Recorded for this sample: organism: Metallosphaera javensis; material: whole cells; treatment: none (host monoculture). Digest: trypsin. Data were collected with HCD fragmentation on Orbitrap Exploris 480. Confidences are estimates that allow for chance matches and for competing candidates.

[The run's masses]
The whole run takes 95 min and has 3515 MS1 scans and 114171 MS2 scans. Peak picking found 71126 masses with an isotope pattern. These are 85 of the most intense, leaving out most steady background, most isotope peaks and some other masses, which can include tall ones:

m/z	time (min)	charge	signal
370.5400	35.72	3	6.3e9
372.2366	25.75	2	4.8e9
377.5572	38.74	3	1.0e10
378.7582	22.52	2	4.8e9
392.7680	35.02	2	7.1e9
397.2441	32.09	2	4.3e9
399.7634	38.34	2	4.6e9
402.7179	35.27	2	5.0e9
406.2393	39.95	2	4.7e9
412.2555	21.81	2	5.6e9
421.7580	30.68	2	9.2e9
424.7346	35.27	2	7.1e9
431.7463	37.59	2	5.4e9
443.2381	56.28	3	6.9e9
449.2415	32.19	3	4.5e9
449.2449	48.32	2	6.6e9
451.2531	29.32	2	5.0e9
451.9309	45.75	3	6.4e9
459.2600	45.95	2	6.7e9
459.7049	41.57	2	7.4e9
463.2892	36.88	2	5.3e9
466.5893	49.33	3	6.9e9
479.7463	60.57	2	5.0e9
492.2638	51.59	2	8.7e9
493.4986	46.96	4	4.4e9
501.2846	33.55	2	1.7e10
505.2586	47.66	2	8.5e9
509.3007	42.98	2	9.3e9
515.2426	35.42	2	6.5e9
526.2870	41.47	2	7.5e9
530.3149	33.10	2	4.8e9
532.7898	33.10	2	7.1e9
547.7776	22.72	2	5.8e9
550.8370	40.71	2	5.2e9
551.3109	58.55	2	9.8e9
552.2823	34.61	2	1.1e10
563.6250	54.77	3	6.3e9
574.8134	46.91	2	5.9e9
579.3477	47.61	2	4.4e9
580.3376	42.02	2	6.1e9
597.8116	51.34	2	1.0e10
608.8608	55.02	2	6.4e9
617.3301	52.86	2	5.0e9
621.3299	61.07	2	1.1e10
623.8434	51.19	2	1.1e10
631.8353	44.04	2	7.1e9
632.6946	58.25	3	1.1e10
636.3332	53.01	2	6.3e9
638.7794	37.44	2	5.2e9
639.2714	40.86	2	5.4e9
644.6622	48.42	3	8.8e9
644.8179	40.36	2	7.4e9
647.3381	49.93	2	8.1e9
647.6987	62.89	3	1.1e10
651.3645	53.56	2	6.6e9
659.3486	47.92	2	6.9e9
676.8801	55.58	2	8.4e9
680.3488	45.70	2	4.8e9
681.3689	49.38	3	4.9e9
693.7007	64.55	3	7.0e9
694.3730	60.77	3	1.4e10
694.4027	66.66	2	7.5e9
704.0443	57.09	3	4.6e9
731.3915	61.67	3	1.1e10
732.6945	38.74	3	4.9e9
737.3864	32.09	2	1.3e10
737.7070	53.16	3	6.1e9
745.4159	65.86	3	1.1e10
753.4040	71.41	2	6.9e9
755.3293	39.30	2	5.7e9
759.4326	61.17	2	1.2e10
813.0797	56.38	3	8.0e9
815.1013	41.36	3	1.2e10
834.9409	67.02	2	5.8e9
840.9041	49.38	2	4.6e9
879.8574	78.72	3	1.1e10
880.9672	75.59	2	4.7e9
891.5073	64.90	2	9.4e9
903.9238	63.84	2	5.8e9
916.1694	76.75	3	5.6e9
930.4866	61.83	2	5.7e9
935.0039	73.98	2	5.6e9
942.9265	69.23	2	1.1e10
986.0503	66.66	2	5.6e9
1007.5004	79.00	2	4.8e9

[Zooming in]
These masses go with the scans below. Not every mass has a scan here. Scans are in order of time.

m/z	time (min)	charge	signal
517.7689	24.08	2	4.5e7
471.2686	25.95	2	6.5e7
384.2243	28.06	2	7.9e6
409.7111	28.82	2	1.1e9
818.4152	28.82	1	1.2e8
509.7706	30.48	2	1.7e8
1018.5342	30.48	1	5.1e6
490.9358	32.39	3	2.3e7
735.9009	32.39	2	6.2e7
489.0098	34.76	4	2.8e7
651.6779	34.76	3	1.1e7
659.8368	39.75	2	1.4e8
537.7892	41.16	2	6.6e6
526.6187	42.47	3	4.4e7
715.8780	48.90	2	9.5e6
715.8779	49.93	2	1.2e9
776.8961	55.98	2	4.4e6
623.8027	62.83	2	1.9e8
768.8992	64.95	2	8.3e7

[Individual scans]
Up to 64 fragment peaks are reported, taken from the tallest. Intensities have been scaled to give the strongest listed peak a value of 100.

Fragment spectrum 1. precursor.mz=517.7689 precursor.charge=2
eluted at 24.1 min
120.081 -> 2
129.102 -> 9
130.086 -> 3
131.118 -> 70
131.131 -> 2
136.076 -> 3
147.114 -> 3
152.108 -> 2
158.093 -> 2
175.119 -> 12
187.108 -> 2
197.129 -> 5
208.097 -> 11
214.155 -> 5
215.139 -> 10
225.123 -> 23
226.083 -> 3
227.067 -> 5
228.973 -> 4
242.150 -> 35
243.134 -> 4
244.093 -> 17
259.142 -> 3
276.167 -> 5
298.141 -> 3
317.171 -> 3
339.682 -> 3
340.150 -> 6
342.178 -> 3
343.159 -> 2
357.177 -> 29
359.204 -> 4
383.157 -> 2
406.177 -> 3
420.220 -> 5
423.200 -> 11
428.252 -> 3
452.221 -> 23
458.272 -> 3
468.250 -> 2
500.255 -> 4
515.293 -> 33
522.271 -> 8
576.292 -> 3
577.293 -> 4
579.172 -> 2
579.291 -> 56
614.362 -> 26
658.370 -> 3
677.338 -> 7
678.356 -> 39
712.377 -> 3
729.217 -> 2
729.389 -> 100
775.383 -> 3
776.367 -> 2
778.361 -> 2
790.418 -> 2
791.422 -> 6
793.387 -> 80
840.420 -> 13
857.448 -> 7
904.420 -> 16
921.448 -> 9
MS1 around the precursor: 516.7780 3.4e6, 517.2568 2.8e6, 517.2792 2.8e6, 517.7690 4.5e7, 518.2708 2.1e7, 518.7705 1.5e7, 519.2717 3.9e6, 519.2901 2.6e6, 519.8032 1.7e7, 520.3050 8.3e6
Identified fragments:
158.093 y1-NH3
175.119 y1
214.155 a2
225.123 b2-NH3
242.150 b2
244.093 internal QD
259.142 y2-NH3
276.167 y2
339.682 y6²⁺
340.150 b3-NH3
343.159 internal QDV
357.177 b3
359.204 y3-CH4SO
406.177 y3-NH3
423.200 y3
452.221 y8-H2O²⁺
458.272 y4-CH4SO
515.293 y5-CH4SO
522.271 y4
579.291 y5
614.362 y6-CH4SO
678.356 y6
729.389 y7-CH4SO
775.383 y7-H2O
776.367 y7-NH3
793.387 y7
857.448 y8-CH4SO
904.420 y8-NH3
921.448 y8
Putative IDs:
  LQDVGVM[Oxidation]TR 99%

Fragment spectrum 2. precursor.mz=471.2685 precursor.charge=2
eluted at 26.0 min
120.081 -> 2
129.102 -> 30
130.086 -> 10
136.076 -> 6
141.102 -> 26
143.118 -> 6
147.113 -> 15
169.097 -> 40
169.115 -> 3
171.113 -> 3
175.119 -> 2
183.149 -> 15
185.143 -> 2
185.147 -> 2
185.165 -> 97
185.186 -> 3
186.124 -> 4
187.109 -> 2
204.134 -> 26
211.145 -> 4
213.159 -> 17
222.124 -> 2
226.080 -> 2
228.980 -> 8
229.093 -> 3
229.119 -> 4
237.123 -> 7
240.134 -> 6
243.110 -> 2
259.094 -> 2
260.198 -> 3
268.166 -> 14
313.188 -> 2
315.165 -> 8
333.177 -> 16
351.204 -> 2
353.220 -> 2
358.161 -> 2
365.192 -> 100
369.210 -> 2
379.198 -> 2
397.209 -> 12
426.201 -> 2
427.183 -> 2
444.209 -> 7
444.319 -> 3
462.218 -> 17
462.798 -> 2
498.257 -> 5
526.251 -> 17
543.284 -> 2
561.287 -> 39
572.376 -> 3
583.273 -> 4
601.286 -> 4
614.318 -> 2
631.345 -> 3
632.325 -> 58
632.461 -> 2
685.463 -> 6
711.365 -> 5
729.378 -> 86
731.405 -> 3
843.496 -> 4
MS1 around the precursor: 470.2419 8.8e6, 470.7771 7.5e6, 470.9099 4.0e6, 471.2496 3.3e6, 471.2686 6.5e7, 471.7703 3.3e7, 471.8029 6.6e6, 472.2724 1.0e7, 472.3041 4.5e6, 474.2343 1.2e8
Identified fragments:
129.102 y1-H2O
130.086 y1-NH3
141.102 internal PA-CO
143.118 internal AV-CO
147.113 y1
169.097 internal PA
171.113 internal AV
183.149 internal IP-CO
185.165 a2
186.124 y2-H2O
187.109 y2-NH3
204.134 y2
211.145 internal IP
213.159 b2
229.119 internal VE
259.094 internal EE
268.166 internal PAV
315.165 y3-H2O
333.177 y3
358.161 internal VEE
365.192 y7²⁺
397.209 internal PAVE
444.209 y4-H2O
462.218 y4
526.251 internal PAVEE
561.287 y5
583.273 internal PAVEEG
614.318 y6-H2O
632.325 y6
711.365 y7-H2O
729.378 y7
Putative IDs:
  VIPAVEEGK 99%

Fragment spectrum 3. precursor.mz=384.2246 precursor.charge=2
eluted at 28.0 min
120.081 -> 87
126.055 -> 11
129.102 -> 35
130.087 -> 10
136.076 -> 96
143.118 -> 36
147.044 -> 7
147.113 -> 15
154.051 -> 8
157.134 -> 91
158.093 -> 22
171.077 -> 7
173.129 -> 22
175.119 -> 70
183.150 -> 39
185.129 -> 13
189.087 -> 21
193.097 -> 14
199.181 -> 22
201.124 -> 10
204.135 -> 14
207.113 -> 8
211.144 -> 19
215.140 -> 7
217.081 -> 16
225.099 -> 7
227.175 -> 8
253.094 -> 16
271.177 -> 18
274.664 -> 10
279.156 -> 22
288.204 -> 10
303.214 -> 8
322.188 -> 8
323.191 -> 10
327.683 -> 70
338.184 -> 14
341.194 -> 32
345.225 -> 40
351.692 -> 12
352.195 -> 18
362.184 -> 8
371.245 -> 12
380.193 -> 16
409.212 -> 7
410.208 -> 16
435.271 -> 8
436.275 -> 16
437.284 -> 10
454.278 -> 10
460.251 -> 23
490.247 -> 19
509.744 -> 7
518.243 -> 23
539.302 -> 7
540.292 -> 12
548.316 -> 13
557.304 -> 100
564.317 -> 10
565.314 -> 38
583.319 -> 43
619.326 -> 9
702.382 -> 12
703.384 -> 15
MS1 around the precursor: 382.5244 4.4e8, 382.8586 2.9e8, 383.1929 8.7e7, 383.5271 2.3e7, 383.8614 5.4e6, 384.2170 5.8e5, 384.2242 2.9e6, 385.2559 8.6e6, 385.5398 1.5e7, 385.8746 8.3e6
Identified fragments: no ion series assigned
Putative IDs: not identified

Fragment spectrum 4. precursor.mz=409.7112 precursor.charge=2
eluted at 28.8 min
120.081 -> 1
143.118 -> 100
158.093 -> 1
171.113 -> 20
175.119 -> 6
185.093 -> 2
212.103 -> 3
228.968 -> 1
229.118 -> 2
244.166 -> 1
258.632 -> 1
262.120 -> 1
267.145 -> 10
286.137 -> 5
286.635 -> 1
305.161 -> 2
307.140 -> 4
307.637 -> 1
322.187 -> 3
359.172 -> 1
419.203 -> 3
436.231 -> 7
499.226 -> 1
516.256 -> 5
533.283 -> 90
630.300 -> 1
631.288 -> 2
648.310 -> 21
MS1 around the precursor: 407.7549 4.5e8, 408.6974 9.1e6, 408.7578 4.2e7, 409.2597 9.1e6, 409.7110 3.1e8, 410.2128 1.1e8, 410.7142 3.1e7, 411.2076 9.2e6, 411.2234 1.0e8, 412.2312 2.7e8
Identified fragments:
120.081 imm(F)
143.118 a2
158.093 y1-NH3
171.113 b2
175.119 y1
212.103 internal PN
229.118 internal ID
258.632 y4-NH3²⁺
262.120 internal NF
267.145 y4²⁺
286.137 b3
305.161 y2-NH3
322.187 y2
359.172 internal PNF
419.203 y3-NH3
436.231 y3
516.256 y4-NH3
533.283 y4
630.300 y5-H2O
631.288 y5-NH3
648.310 y5
Putative IDs:
  GIDPNFR 99%

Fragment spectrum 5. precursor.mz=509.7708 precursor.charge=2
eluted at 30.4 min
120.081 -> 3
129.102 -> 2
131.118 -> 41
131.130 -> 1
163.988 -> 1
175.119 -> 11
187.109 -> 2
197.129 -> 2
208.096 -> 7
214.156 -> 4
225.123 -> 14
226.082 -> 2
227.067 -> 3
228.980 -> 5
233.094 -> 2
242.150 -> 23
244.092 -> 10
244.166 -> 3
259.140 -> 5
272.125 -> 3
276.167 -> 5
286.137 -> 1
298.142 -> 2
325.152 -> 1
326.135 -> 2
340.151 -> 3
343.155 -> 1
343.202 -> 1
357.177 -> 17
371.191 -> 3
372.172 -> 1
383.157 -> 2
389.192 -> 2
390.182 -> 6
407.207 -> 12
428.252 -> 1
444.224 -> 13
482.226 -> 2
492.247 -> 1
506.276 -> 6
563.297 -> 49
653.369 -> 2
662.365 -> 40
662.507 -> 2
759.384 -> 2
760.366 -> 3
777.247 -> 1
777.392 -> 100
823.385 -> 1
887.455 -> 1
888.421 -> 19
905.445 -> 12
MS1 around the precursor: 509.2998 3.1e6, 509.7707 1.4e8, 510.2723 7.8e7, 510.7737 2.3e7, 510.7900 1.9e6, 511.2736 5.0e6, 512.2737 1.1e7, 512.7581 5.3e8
Compared with scan 1, the neutral mass is about 16.00 Da lighter. Recurring here: scan 1's b2, b3, y1 and y2. Moved by the same mass: that scan's y3 to 407.207, y4 to 506.276, y5 to 563.297, y6 to 662.365, y7 to 777.392.
Identified fragments:
175.119 y1
214.156 a2
225.123 b2-NH3
233.094 internal MT
242.150 b2
244.092 internal QD
259.140 y2-NH3
272.125 internal DVG
276.167 y2
340.151 b3-NH3
357.177 b3
371.191 internal DVGV
389.192 y3-H2O
390.182 y3-NH3
407.207 y3
444.224 y8-H2O²⁺
506.276 y4
563.297 y5
662.365 y6
759.384 y7-H2O
760.366 y7-NH3
777.392 y7
888.421 y8-NH3
905.445 y8
Putative IDs:
  LQDVGVMTR 99%

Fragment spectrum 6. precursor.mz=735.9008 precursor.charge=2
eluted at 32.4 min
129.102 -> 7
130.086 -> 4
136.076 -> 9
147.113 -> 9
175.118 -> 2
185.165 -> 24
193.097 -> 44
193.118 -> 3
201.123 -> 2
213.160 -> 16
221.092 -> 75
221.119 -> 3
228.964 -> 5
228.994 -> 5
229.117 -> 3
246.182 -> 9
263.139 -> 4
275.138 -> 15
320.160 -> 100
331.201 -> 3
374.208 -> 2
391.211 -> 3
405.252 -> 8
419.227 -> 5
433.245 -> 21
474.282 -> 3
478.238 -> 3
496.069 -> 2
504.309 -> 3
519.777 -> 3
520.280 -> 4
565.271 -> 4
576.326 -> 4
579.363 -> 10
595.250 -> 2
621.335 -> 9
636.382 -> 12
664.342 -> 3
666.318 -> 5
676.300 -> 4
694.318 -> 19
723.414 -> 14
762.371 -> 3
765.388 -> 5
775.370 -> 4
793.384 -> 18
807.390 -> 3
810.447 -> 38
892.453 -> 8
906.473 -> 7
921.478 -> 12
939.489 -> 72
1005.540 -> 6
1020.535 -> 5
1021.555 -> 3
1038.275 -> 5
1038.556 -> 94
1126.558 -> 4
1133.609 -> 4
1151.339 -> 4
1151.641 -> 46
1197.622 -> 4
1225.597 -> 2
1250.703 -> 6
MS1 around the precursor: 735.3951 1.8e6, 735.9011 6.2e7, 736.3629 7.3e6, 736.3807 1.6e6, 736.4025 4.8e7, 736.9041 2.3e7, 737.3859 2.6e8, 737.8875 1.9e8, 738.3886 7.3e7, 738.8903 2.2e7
Identified fragments:
129.102 y1-H2O
130.086 y1-NH3
136.076 imm(Y)
147.113 y1
185.165 internal VI-CO
193.097 a2
201.123 internal VE-CO
213.160 internal VI
221.092 b2
229.117 internal VE
246.182 y2
263.139 internal YV
320.160 b3
391.211 internal GPHV
405.252 a4
433.245 b4
519.777 y10²⁺
576.326 y11²⁺
579.363 y5
636.382 y6
723.414 y7
810.447 y8
921.478 y9-H2O
939.489 y9
1038.556 y10
1126.558 b11
1151.641 y11
1250.703 y12
Putative IDs:
  GYVIVESSGPHVVK 99%

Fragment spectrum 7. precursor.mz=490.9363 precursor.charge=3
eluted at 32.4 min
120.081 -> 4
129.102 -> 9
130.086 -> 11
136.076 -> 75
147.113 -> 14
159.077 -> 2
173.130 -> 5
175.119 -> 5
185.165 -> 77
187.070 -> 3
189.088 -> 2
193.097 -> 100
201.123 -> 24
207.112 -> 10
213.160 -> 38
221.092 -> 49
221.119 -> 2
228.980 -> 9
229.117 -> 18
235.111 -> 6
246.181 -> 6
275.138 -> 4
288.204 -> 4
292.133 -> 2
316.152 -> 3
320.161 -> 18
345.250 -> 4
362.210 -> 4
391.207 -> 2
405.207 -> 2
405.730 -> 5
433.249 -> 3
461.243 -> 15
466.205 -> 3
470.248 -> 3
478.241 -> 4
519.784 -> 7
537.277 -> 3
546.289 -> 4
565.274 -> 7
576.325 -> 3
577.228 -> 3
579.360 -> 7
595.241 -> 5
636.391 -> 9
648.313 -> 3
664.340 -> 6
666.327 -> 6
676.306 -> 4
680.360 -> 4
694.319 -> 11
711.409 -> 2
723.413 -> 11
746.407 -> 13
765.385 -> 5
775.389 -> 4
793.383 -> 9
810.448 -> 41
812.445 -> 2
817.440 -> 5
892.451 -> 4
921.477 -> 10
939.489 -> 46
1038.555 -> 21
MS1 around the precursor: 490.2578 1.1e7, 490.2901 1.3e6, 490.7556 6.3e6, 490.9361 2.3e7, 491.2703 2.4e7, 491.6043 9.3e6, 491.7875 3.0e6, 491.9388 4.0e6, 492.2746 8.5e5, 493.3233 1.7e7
The same neutral mass as scan 6, in a different charge state and at about the same time. Recurring here: scan 6's y5, y6, y7, y8, y9, y10, y10²⁺ and y11²⁺.
Identified fragments:
129.102 y1-H2O
130.086 y1-NH3
136.076 imm(Y)
147.113 y1
173.130 y3²⁺
185.165 internal VI-CO
193.097 a2
201.123 internal VE-CO
213.160 internal VI
221.092 b2
229.117 internal VE
246.181 y2
316.152 internal VES
320.161 b3
345.250 y3
362.210 y7²⁺
391.207 internal GPHV
405.730 y8²⁺
433.249 b4
461.243 y9-H2O²⁺
470.248 y9²⁺
519.784 y10²⁺
576.325 y11²⁺
579.360 y5
636.391 y6
723.413 y7
810.448 y8
892.451 b9
921.477 y9-H2O
939.489 y9
1038.555 y10
Putative IDs:
  GYVIVESSGPHVVK 99%

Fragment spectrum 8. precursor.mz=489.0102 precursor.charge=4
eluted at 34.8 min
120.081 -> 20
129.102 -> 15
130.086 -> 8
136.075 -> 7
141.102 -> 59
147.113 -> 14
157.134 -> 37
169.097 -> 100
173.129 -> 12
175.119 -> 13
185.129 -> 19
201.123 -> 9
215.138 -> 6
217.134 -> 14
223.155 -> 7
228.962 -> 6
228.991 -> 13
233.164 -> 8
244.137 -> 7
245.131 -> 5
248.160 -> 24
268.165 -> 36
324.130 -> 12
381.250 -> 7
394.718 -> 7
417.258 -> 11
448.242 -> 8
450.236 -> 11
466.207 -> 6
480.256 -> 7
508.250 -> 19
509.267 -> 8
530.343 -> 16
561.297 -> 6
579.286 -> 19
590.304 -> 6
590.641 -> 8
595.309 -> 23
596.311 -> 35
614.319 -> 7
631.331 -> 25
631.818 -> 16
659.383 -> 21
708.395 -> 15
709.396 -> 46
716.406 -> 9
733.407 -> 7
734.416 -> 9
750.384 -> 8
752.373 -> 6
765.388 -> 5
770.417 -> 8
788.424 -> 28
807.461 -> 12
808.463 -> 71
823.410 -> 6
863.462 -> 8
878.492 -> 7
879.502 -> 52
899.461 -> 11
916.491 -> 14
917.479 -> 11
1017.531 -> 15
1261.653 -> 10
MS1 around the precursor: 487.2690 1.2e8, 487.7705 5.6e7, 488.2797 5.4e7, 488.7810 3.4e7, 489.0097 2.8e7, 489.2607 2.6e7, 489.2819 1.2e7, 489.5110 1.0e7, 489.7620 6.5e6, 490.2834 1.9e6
Identified fragments:
120.081 imm(F)
157.134 a2
175.119 y1
185.129 b2
324.130 internal GEH
394.718 y6²⁺
417.258 y3
450.236 y7-NH3²⁺
509.267 y8²⁺
530.343 y4
579.286 b6
590.304 y15³⁺
590.641 y15³⁺ isotope
631.331 y10²⁺
659.383 y5
770.417 y6-H2O
788.424 y6
899.461 y7-NH3
916.491 y7
1017.531 y8
1261.653 y10
Putative IDs:
  LAAGEHLPFTQEELNKR 99%

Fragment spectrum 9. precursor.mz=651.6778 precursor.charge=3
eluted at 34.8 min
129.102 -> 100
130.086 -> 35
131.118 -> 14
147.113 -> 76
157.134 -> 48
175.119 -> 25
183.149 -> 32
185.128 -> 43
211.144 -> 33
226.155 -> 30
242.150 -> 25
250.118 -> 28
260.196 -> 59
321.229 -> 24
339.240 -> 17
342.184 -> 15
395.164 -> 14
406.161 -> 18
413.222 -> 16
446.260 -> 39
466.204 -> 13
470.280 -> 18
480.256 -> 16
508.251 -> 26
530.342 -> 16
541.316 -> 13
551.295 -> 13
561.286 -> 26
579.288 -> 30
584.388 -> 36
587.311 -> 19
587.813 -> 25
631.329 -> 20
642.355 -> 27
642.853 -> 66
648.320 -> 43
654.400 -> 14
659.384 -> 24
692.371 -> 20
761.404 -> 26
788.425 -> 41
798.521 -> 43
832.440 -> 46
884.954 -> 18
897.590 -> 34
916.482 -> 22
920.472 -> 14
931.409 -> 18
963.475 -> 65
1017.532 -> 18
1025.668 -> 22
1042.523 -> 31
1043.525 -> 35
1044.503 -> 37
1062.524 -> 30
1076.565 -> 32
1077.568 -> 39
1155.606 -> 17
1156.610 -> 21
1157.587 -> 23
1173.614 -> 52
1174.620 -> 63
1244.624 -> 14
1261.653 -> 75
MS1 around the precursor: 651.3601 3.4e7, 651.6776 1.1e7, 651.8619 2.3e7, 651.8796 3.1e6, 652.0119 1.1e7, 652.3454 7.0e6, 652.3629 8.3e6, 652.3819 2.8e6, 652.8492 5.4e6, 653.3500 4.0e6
Same neutral mass as scan 8, at another charge and at about the same time. Shared peaks include scan 8's y1, y4, y5, y6, y7, y8, y10 and y10²⁺.
Identified fragments:
157.134 a2
175.119 y1
185.128 b2
395.164 internal AGEH
530.342 y4
551.295 a6
579.288 b6
631.329 y10²⁺
642.355 y5-NH3
659.384 y5
692.371 b7
788.425 y6
884.954 y15²⁺
916.482 y7
920.472 y16²⁺
1017.532 y8
1244.624 y10-NH3
1261.653 y10
Putative IDs:
  LAAGEHLPFTQEELNKR 99%

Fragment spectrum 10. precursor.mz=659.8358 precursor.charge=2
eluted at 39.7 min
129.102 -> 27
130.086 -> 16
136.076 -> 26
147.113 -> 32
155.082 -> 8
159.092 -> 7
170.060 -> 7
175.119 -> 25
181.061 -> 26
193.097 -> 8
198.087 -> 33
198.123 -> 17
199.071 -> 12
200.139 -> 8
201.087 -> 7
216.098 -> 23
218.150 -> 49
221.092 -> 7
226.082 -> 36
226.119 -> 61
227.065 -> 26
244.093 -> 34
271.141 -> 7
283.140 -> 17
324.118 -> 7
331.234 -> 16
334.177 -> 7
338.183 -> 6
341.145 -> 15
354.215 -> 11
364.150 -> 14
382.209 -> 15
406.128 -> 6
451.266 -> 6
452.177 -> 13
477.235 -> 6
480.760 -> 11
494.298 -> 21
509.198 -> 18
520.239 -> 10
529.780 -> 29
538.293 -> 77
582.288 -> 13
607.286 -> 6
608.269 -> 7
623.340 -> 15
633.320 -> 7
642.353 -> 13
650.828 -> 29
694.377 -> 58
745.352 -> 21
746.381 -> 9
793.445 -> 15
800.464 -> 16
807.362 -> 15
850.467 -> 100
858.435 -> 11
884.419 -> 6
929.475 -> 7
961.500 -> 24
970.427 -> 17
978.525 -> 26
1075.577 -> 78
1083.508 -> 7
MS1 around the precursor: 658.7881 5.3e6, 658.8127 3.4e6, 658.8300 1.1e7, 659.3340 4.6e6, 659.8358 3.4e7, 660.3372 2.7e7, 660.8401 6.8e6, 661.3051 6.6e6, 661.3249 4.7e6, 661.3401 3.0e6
Identified fragments: no ion series assigned
Putative IDs: not identified

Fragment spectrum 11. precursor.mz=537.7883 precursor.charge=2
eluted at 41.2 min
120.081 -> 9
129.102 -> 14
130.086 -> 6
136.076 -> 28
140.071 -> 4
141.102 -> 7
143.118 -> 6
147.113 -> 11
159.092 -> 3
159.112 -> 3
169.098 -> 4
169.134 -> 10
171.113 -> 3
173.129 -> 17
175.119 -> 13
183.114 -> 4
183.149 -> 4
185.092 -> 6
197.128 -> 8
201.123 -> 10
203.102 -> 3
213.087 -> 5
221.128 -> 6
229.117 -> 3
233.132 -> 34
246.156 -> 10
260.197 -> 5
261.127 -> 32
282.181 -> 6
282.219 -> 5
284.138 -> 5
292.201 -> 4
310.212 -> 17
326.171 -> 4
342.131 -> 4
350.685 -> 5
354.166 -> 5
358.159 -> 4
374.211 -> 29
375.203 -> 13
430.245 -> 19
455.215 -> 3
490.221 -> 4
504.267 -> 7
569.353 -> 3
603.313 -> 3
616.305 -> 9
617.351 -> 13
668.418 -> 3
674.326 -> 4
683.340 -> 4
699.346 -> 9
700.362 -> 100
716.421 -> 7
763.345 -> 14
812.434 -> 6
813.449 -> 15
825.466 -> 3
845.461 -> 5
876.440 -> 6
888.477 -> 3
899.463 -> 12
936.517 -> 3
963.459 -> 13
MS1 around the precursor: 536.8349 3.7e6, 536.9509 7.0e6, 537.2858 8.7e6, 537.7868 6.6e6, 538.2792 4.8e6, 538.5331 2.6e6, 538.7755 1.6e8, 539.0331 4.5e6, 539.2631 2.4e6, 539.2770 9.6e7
Identified fragments:
175.119 y1
197.128 b2-CH4SO
201.123 internal ID-CO
229.117 internal ID
233.132 a2
246.156 y2
261.127 b2
310.212 b3-CH4SO
326.171 internal PID
350.685 y6²⁺
358.159 internal IDE
374.211 b3
455.215 internal PIDE
490.221 y4
603.313 y5
683.340 y6-NH3
700.362 y6
813.449 y7
Putative IDs:
  M[Oxidation]LIPIDEAR at M+1 99%

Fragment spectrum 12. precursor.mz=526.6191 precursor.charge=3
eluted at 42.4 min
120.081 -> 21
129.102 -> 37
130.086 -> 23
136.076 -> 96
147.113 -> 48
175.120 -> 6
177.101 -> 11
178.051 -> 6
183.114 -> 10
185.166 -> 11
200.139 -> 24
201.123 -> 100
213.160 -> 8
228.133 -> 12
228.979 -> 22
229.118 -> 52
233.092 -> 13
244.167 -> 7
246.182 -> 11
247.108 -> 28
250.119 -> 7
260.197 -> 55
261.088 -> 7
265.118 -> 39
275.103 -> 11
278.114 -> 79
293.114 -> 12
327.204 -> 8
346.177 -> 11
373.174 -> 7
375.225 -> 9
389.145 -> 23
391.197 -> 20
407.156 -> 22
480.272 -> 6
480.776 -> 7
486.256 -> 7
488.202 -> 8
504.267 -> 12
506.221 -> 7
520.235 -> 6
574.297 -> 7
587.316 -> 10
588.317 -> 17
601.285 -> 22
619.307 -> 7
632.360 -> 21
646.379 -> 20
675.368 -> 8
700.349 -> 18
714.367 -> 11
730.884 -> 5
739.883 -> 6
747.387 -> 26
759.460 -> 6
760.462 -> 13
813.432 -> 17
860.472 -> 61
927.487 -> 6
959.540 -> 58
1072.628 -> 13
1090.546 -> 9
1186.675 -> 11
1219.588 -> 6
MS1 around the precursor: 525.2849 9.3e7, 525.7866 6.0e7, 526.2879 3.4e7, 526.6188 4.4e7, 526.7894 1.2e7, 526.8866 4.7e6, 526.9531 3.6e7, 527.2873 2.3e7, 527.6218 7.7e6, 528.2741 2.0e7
Identified fragments:
129.102 y1-H2O
130.086 y1-NH3
136.076 imm(Y)
147.113 y1
185.166 internal IV-CO
200.139 internal NI-CO
201.123 a2
213.160 internal IV
228.133 internal NI
229.118 b2
250.119 internal YN-CO
260.197 y2
265.118 internal EY-CO
275.103 internal EY-H2O
278.114 internal YN
293.114 internal EY
327.204 internal NIV
373.174 internal DKE
375.225 y3
389.145 internal EYN-H2O
391.197 internal YNI
407.156 internal EYN
480.272 y8²⁺
486.256 y4-H2O
504.267 y4
506.221 b4
619.307 b5
632.360 y5
675.368 y11²⁺
730.884 y12-H2O²⁺
739.883 y12²⁺
747.387 y6
860.472 y7
959.540 y8
1072.628 y9
1186.675 y10
Putative IDs:
  VEYNIVLDKEDIK 99%

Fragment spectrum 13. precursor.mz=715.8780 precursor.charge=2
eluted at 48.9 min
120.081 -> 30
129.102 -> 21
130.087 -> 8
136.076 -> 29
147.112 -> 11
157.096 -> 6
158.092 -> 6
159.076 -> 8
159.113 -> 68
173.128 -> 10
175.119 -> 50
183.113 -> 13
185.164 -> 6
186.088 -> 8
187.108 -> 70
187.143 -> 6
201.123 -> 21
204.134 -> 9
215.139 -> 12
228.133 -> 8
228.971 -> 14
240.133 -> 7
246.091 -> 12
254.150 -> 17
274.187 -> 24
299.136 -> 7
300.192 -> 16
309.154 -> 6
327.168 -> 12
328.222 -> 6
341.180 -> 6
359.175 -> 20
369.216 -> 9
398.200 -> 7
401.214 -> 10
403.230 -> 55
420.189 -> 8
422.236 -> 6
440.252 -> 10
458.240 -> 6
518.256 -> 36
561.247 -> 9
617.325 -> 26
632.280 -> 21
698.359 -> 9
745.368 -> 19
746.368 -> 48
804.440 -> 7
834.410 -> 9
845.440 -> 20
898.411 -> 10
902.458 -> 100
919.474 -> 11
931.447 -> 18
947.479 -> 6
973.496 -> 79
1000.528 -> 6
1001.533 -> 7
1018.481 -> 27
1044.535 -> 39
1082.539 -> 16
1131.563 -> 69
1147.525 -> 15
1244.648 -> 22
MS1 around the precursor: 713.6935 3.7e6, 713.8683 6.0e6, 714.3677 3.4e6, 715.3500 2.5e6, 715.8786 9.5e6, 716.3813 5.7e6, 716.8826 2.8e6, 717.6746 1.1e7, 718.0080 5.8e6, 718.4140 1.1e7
Identified fragments:
129.102 internal GV-CO
157.096 internal GV
158.092 y1-NH3
159.076 internal SA
159.113 a2
173.128 internal LS-CO
175.119 y1
183.113 internal LS-H2O
187.108 b2
201.123 internal LS
228.133 internal AGV
274.187 y2
300.192 b3
369.216 b4-H2O
403.230 y3
440.252 b5-H2O
518.256 y4
617.325 y5
746.368 y6
845.440 y7
902.458 y8
973.496 y9
1044.535 y10
1131.563 y11
1244.648 y12
Putative IDs:
  SVLSAAGVEVDEVR 99%

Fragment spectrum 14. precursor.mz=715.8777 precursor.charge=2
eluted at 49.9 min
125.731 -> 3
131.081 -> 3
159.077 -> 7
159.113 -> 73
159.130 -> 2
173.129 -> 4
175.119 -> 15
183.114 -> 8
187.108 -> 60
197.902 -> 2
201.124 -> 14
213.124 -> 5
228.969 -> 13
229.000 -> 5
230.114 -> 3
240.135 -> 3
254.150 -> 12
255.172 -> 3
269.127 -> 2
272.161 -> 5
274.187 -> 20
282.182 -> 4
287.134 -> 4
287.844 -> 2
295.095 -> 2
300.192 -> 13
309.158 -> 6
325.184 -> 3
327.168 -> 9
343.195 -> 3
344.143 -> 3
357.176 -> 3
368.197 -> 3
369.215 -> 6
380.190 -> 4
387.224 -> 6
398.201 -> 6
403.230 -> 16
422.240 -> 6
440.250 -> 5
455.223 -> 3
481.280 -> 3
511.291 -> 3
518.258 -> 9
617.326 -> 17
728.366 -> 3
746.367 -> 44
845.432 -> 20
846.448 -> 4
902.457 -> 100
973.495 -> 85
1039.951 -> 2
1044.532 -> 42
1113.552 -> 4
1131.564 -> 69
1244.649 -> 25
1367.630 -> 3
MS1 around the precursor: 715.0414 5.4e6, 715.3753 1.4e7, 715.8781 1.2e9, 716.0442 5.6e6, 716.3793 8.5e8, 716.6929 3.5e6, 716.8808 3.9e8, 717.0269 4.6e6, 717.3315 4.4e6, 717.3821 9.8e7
Same precursor as scan 13. Shared peaks include scan 13's y5, y6, y7, y8, y9, y10, y11 and y12.
Identified fragments:
131.081 internal SA-CO
159.077 internal SA
159.113 a2
173.129 internal LS-CO
175.119 y1
183.114 internal LS-H2O
187.108 b2
201.124 internal LS
230.114 internal SAA
254.150 internal LSA-H2O
272.161 internal LSA
274.187 y2
282.182 b3-H2O
287.134 internal SAAG
300.192 b3
343.195 internal LSAA
344.143 internal EVD
357.176 internal AGVE
369.215 b4-H2O
387.224 b4
403.230 y3
440.250 b5-H2O
511.291 b6-H2O
518.258 y4
617.326 y5
746.367 y6
845.432 y7
902.457 y8
973.495 y9
1044.532 y10
1113.552 y11-H2O
1131.564 y11
1244.649 y12
Putative IDs:
  SVLSAAGVEVDEVR 99%

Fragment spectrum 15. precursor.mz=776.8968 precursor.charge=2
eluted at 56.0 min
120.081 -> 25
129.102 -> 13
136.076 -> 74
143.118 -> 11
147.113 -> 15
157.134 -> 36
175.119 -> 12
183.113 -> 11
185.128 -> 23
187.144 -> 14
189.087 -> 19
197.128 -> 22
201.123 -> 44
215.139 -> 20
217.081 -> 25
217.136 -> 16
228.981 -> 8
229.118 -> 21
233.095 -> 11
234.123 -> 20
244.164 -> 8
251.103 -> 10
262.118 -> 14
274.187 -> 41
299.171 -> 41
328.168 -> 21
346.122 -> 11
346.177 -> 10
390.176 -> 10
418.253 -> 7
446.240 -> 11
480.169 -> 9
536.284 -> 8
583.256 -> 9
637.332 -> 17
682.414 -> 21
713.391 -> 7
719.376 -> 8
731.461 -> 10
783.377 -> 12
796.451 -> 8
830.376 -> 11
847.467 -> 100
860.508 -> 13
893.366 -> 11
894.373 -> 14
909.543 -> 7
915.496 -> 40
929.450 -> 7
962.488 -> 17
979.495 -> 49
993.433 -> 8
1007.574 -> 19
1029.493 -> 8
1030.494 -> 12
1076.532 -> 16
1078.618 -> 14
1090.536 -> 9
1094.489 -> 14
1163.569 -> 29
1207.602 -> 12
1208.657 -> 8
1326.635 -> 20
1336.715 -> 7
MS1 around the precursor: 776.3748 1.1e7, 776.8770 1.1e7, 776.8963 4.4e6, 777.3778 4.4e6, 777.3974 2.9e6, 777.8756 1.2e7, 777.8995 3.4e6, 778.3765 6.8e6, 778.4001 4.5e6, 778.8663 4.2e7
Identified fragments:
120.081 imm(F)
129.102 y1-H2O
147.113 y1
157.134 a2
185.128 b2
299.171 b3
446.240 b4
583.256 y5
719.376 y7-CH4SO
783.377 y7
915.496 y9-CH4SO
979.495 y9
1090.536 y10-NH3
Putative IDs:
  AINFQPVSLTGM[Oxidation]MK 55%
  AINFQPVSLTGMM[Oxidation]K 45%

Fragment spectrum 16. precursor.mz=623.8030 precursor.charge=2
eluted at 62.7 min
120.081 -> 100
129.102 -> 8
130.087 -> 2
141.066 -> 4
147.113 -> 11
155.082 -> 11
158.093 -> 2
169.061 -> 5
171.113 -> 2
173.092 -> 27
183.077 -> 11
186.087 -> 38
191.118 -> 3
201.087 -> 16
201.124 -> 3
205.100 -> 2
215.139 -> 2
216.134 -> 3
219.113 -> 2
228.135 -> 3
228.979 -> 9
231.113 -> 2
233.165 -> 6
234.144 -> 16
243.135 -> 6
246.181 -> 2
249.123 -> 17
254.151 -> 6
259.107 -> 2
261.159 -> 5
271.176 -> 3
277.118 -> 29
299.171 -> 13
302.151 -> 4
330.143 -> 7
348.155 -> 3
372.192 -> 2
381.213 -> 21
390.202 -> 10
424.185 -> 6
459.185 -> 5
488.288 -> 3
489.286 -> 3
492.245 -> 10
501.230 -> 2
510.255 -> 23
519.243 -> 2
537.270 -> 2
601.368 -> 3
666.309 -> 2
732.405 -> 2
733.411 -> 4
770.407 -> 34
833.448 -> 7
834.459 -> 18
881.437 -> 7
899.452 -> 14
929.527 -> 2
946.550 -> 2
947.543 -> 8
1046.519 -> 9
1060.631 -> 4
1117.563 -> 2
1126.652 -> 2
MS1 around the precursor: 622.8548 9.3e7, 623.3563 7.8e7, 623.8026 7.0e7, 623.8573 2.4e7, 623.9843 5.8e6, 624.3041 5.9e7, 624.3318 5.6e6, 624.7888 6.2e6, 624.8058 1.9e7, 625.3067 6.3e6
Identified fragments:
120.081 imm(F)
129.102 y1-H2O
130.087 y1-NH3
147.113 y1
173.092 a2
183.077 b2-H2O
191.118 internal AF-CO
201.087 b2
215.139 internal IE-CO
216.134 y2-H2O
219.113 internal AF
233.165 internal FI-CO
234.144 y2
243.135 internal IE
249.123 internal FE-CO
259.107 internal FE-H2O
261.159 internal FI
277.118 internal FE
330.143 b3-H2O
348.155 b3
372.192 internal EFI-H2O
381.213 y3
390.202 internal EFI
424.185 internal FEF
459.185 b4-H2O
492.245 y4-H2O
510.255 y4
519.243 internal EFIE
537.270 internal FEFI
770.407 y6
881.437 y7-H2O
899.452 y7
1046.519 y8
1117.563 y9
Putative IDs:
  EAFEFIEFSK 99%

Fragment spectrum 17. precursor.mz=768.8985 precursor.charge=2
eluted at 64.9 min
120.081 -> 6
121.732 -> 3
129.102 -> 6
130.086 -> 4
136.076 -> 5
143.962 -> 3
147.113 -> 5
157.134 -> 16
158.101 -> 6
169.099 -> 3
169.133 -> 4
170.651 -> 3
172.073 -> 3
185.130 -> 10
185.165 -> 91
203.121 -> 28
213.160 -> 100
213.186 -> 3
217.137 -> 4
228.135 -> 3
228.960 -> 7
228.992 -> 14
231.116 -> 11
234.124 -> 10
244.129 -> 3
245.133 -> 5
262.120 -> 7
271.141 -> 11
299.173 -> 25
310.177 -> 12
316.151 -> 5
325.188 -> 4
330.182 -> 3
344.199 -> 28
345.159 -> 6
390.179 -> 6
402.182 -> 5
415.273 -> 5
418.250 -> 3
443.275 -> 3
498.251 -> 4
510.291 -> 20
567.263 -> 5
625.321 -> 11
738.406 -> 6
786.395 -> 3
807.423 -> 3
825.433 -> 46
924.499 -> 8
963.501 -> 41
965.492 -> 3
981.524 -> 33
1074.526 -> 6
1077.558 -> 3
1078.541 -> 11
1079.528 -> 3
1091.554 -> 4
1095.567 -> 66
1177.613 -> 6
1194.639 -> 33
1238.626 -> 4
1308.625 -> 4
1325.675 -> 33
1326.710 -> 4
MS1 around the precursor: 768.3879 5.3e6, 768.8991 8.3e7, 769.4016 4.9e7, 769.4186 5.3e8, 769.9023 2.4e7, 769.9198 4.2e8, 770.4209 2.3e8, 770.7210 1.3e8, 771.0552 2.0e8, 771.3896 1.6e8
Identified fragments:
120.081 imm(F)
129.102 y1-H2O
130.086 y1-NH3
147.113 y1
157.134 a2
185.130 b2
299.173 b3
567.263 y5
963.501 y9
1074.526 y10-NH3
1091.554 y10
1238.626 y11
Putative IDs:
  AINFQPVSLTGMMK 90%
Further peaks fit a co-eluting peptide: VIMVNGVSLDSLYK, charge 2, m/z 769.42; its peaks: b2 213.160, y2 310.177, b3 344.199, y4 510.291, y5 625.321, y6 738.406, y7 825.433, y8 924.499, y9 981.524, y10 1095.567, y11 1194.639, y12 1325.675

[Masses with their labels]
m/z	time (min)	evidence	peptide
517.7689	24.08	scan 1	LQDVGVM[Oxidation]TR
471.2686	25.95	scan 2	VIPAVEEGK
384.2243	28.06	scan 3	unassigned
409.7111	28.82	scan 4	GIDPNFR
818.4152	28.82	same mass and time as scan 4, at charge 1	GIDPNFR
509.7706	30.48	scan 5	LQDVGVMTR
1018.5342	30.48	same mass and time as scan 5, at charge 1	LQDVGVMTR
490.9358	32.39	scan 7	GYVIVESSGPHVVK
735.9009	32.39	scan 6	GYVIVESSGPHVVK
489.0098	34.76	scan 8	LAAGEHLPFTQEELNKR
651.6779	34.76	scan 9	LAAGEHLPFTQEELNKR
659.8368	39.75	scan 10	unassigned
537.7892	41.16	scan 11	M[Oxidation]LIPIDEAR at M+1
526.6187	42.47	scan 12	VEYNIVLDKEDIK
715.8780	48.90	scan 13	SVLSAAGVEVDEVR
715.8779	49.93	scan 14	SVLSAAGVEVDEVR
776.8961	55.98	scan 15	AINFQPVSLTGM[Oxidation]MK (site uncertain)
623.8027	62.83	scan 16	EAFEFIEFSK
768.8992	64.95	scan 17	AINFQPVSLTGMMK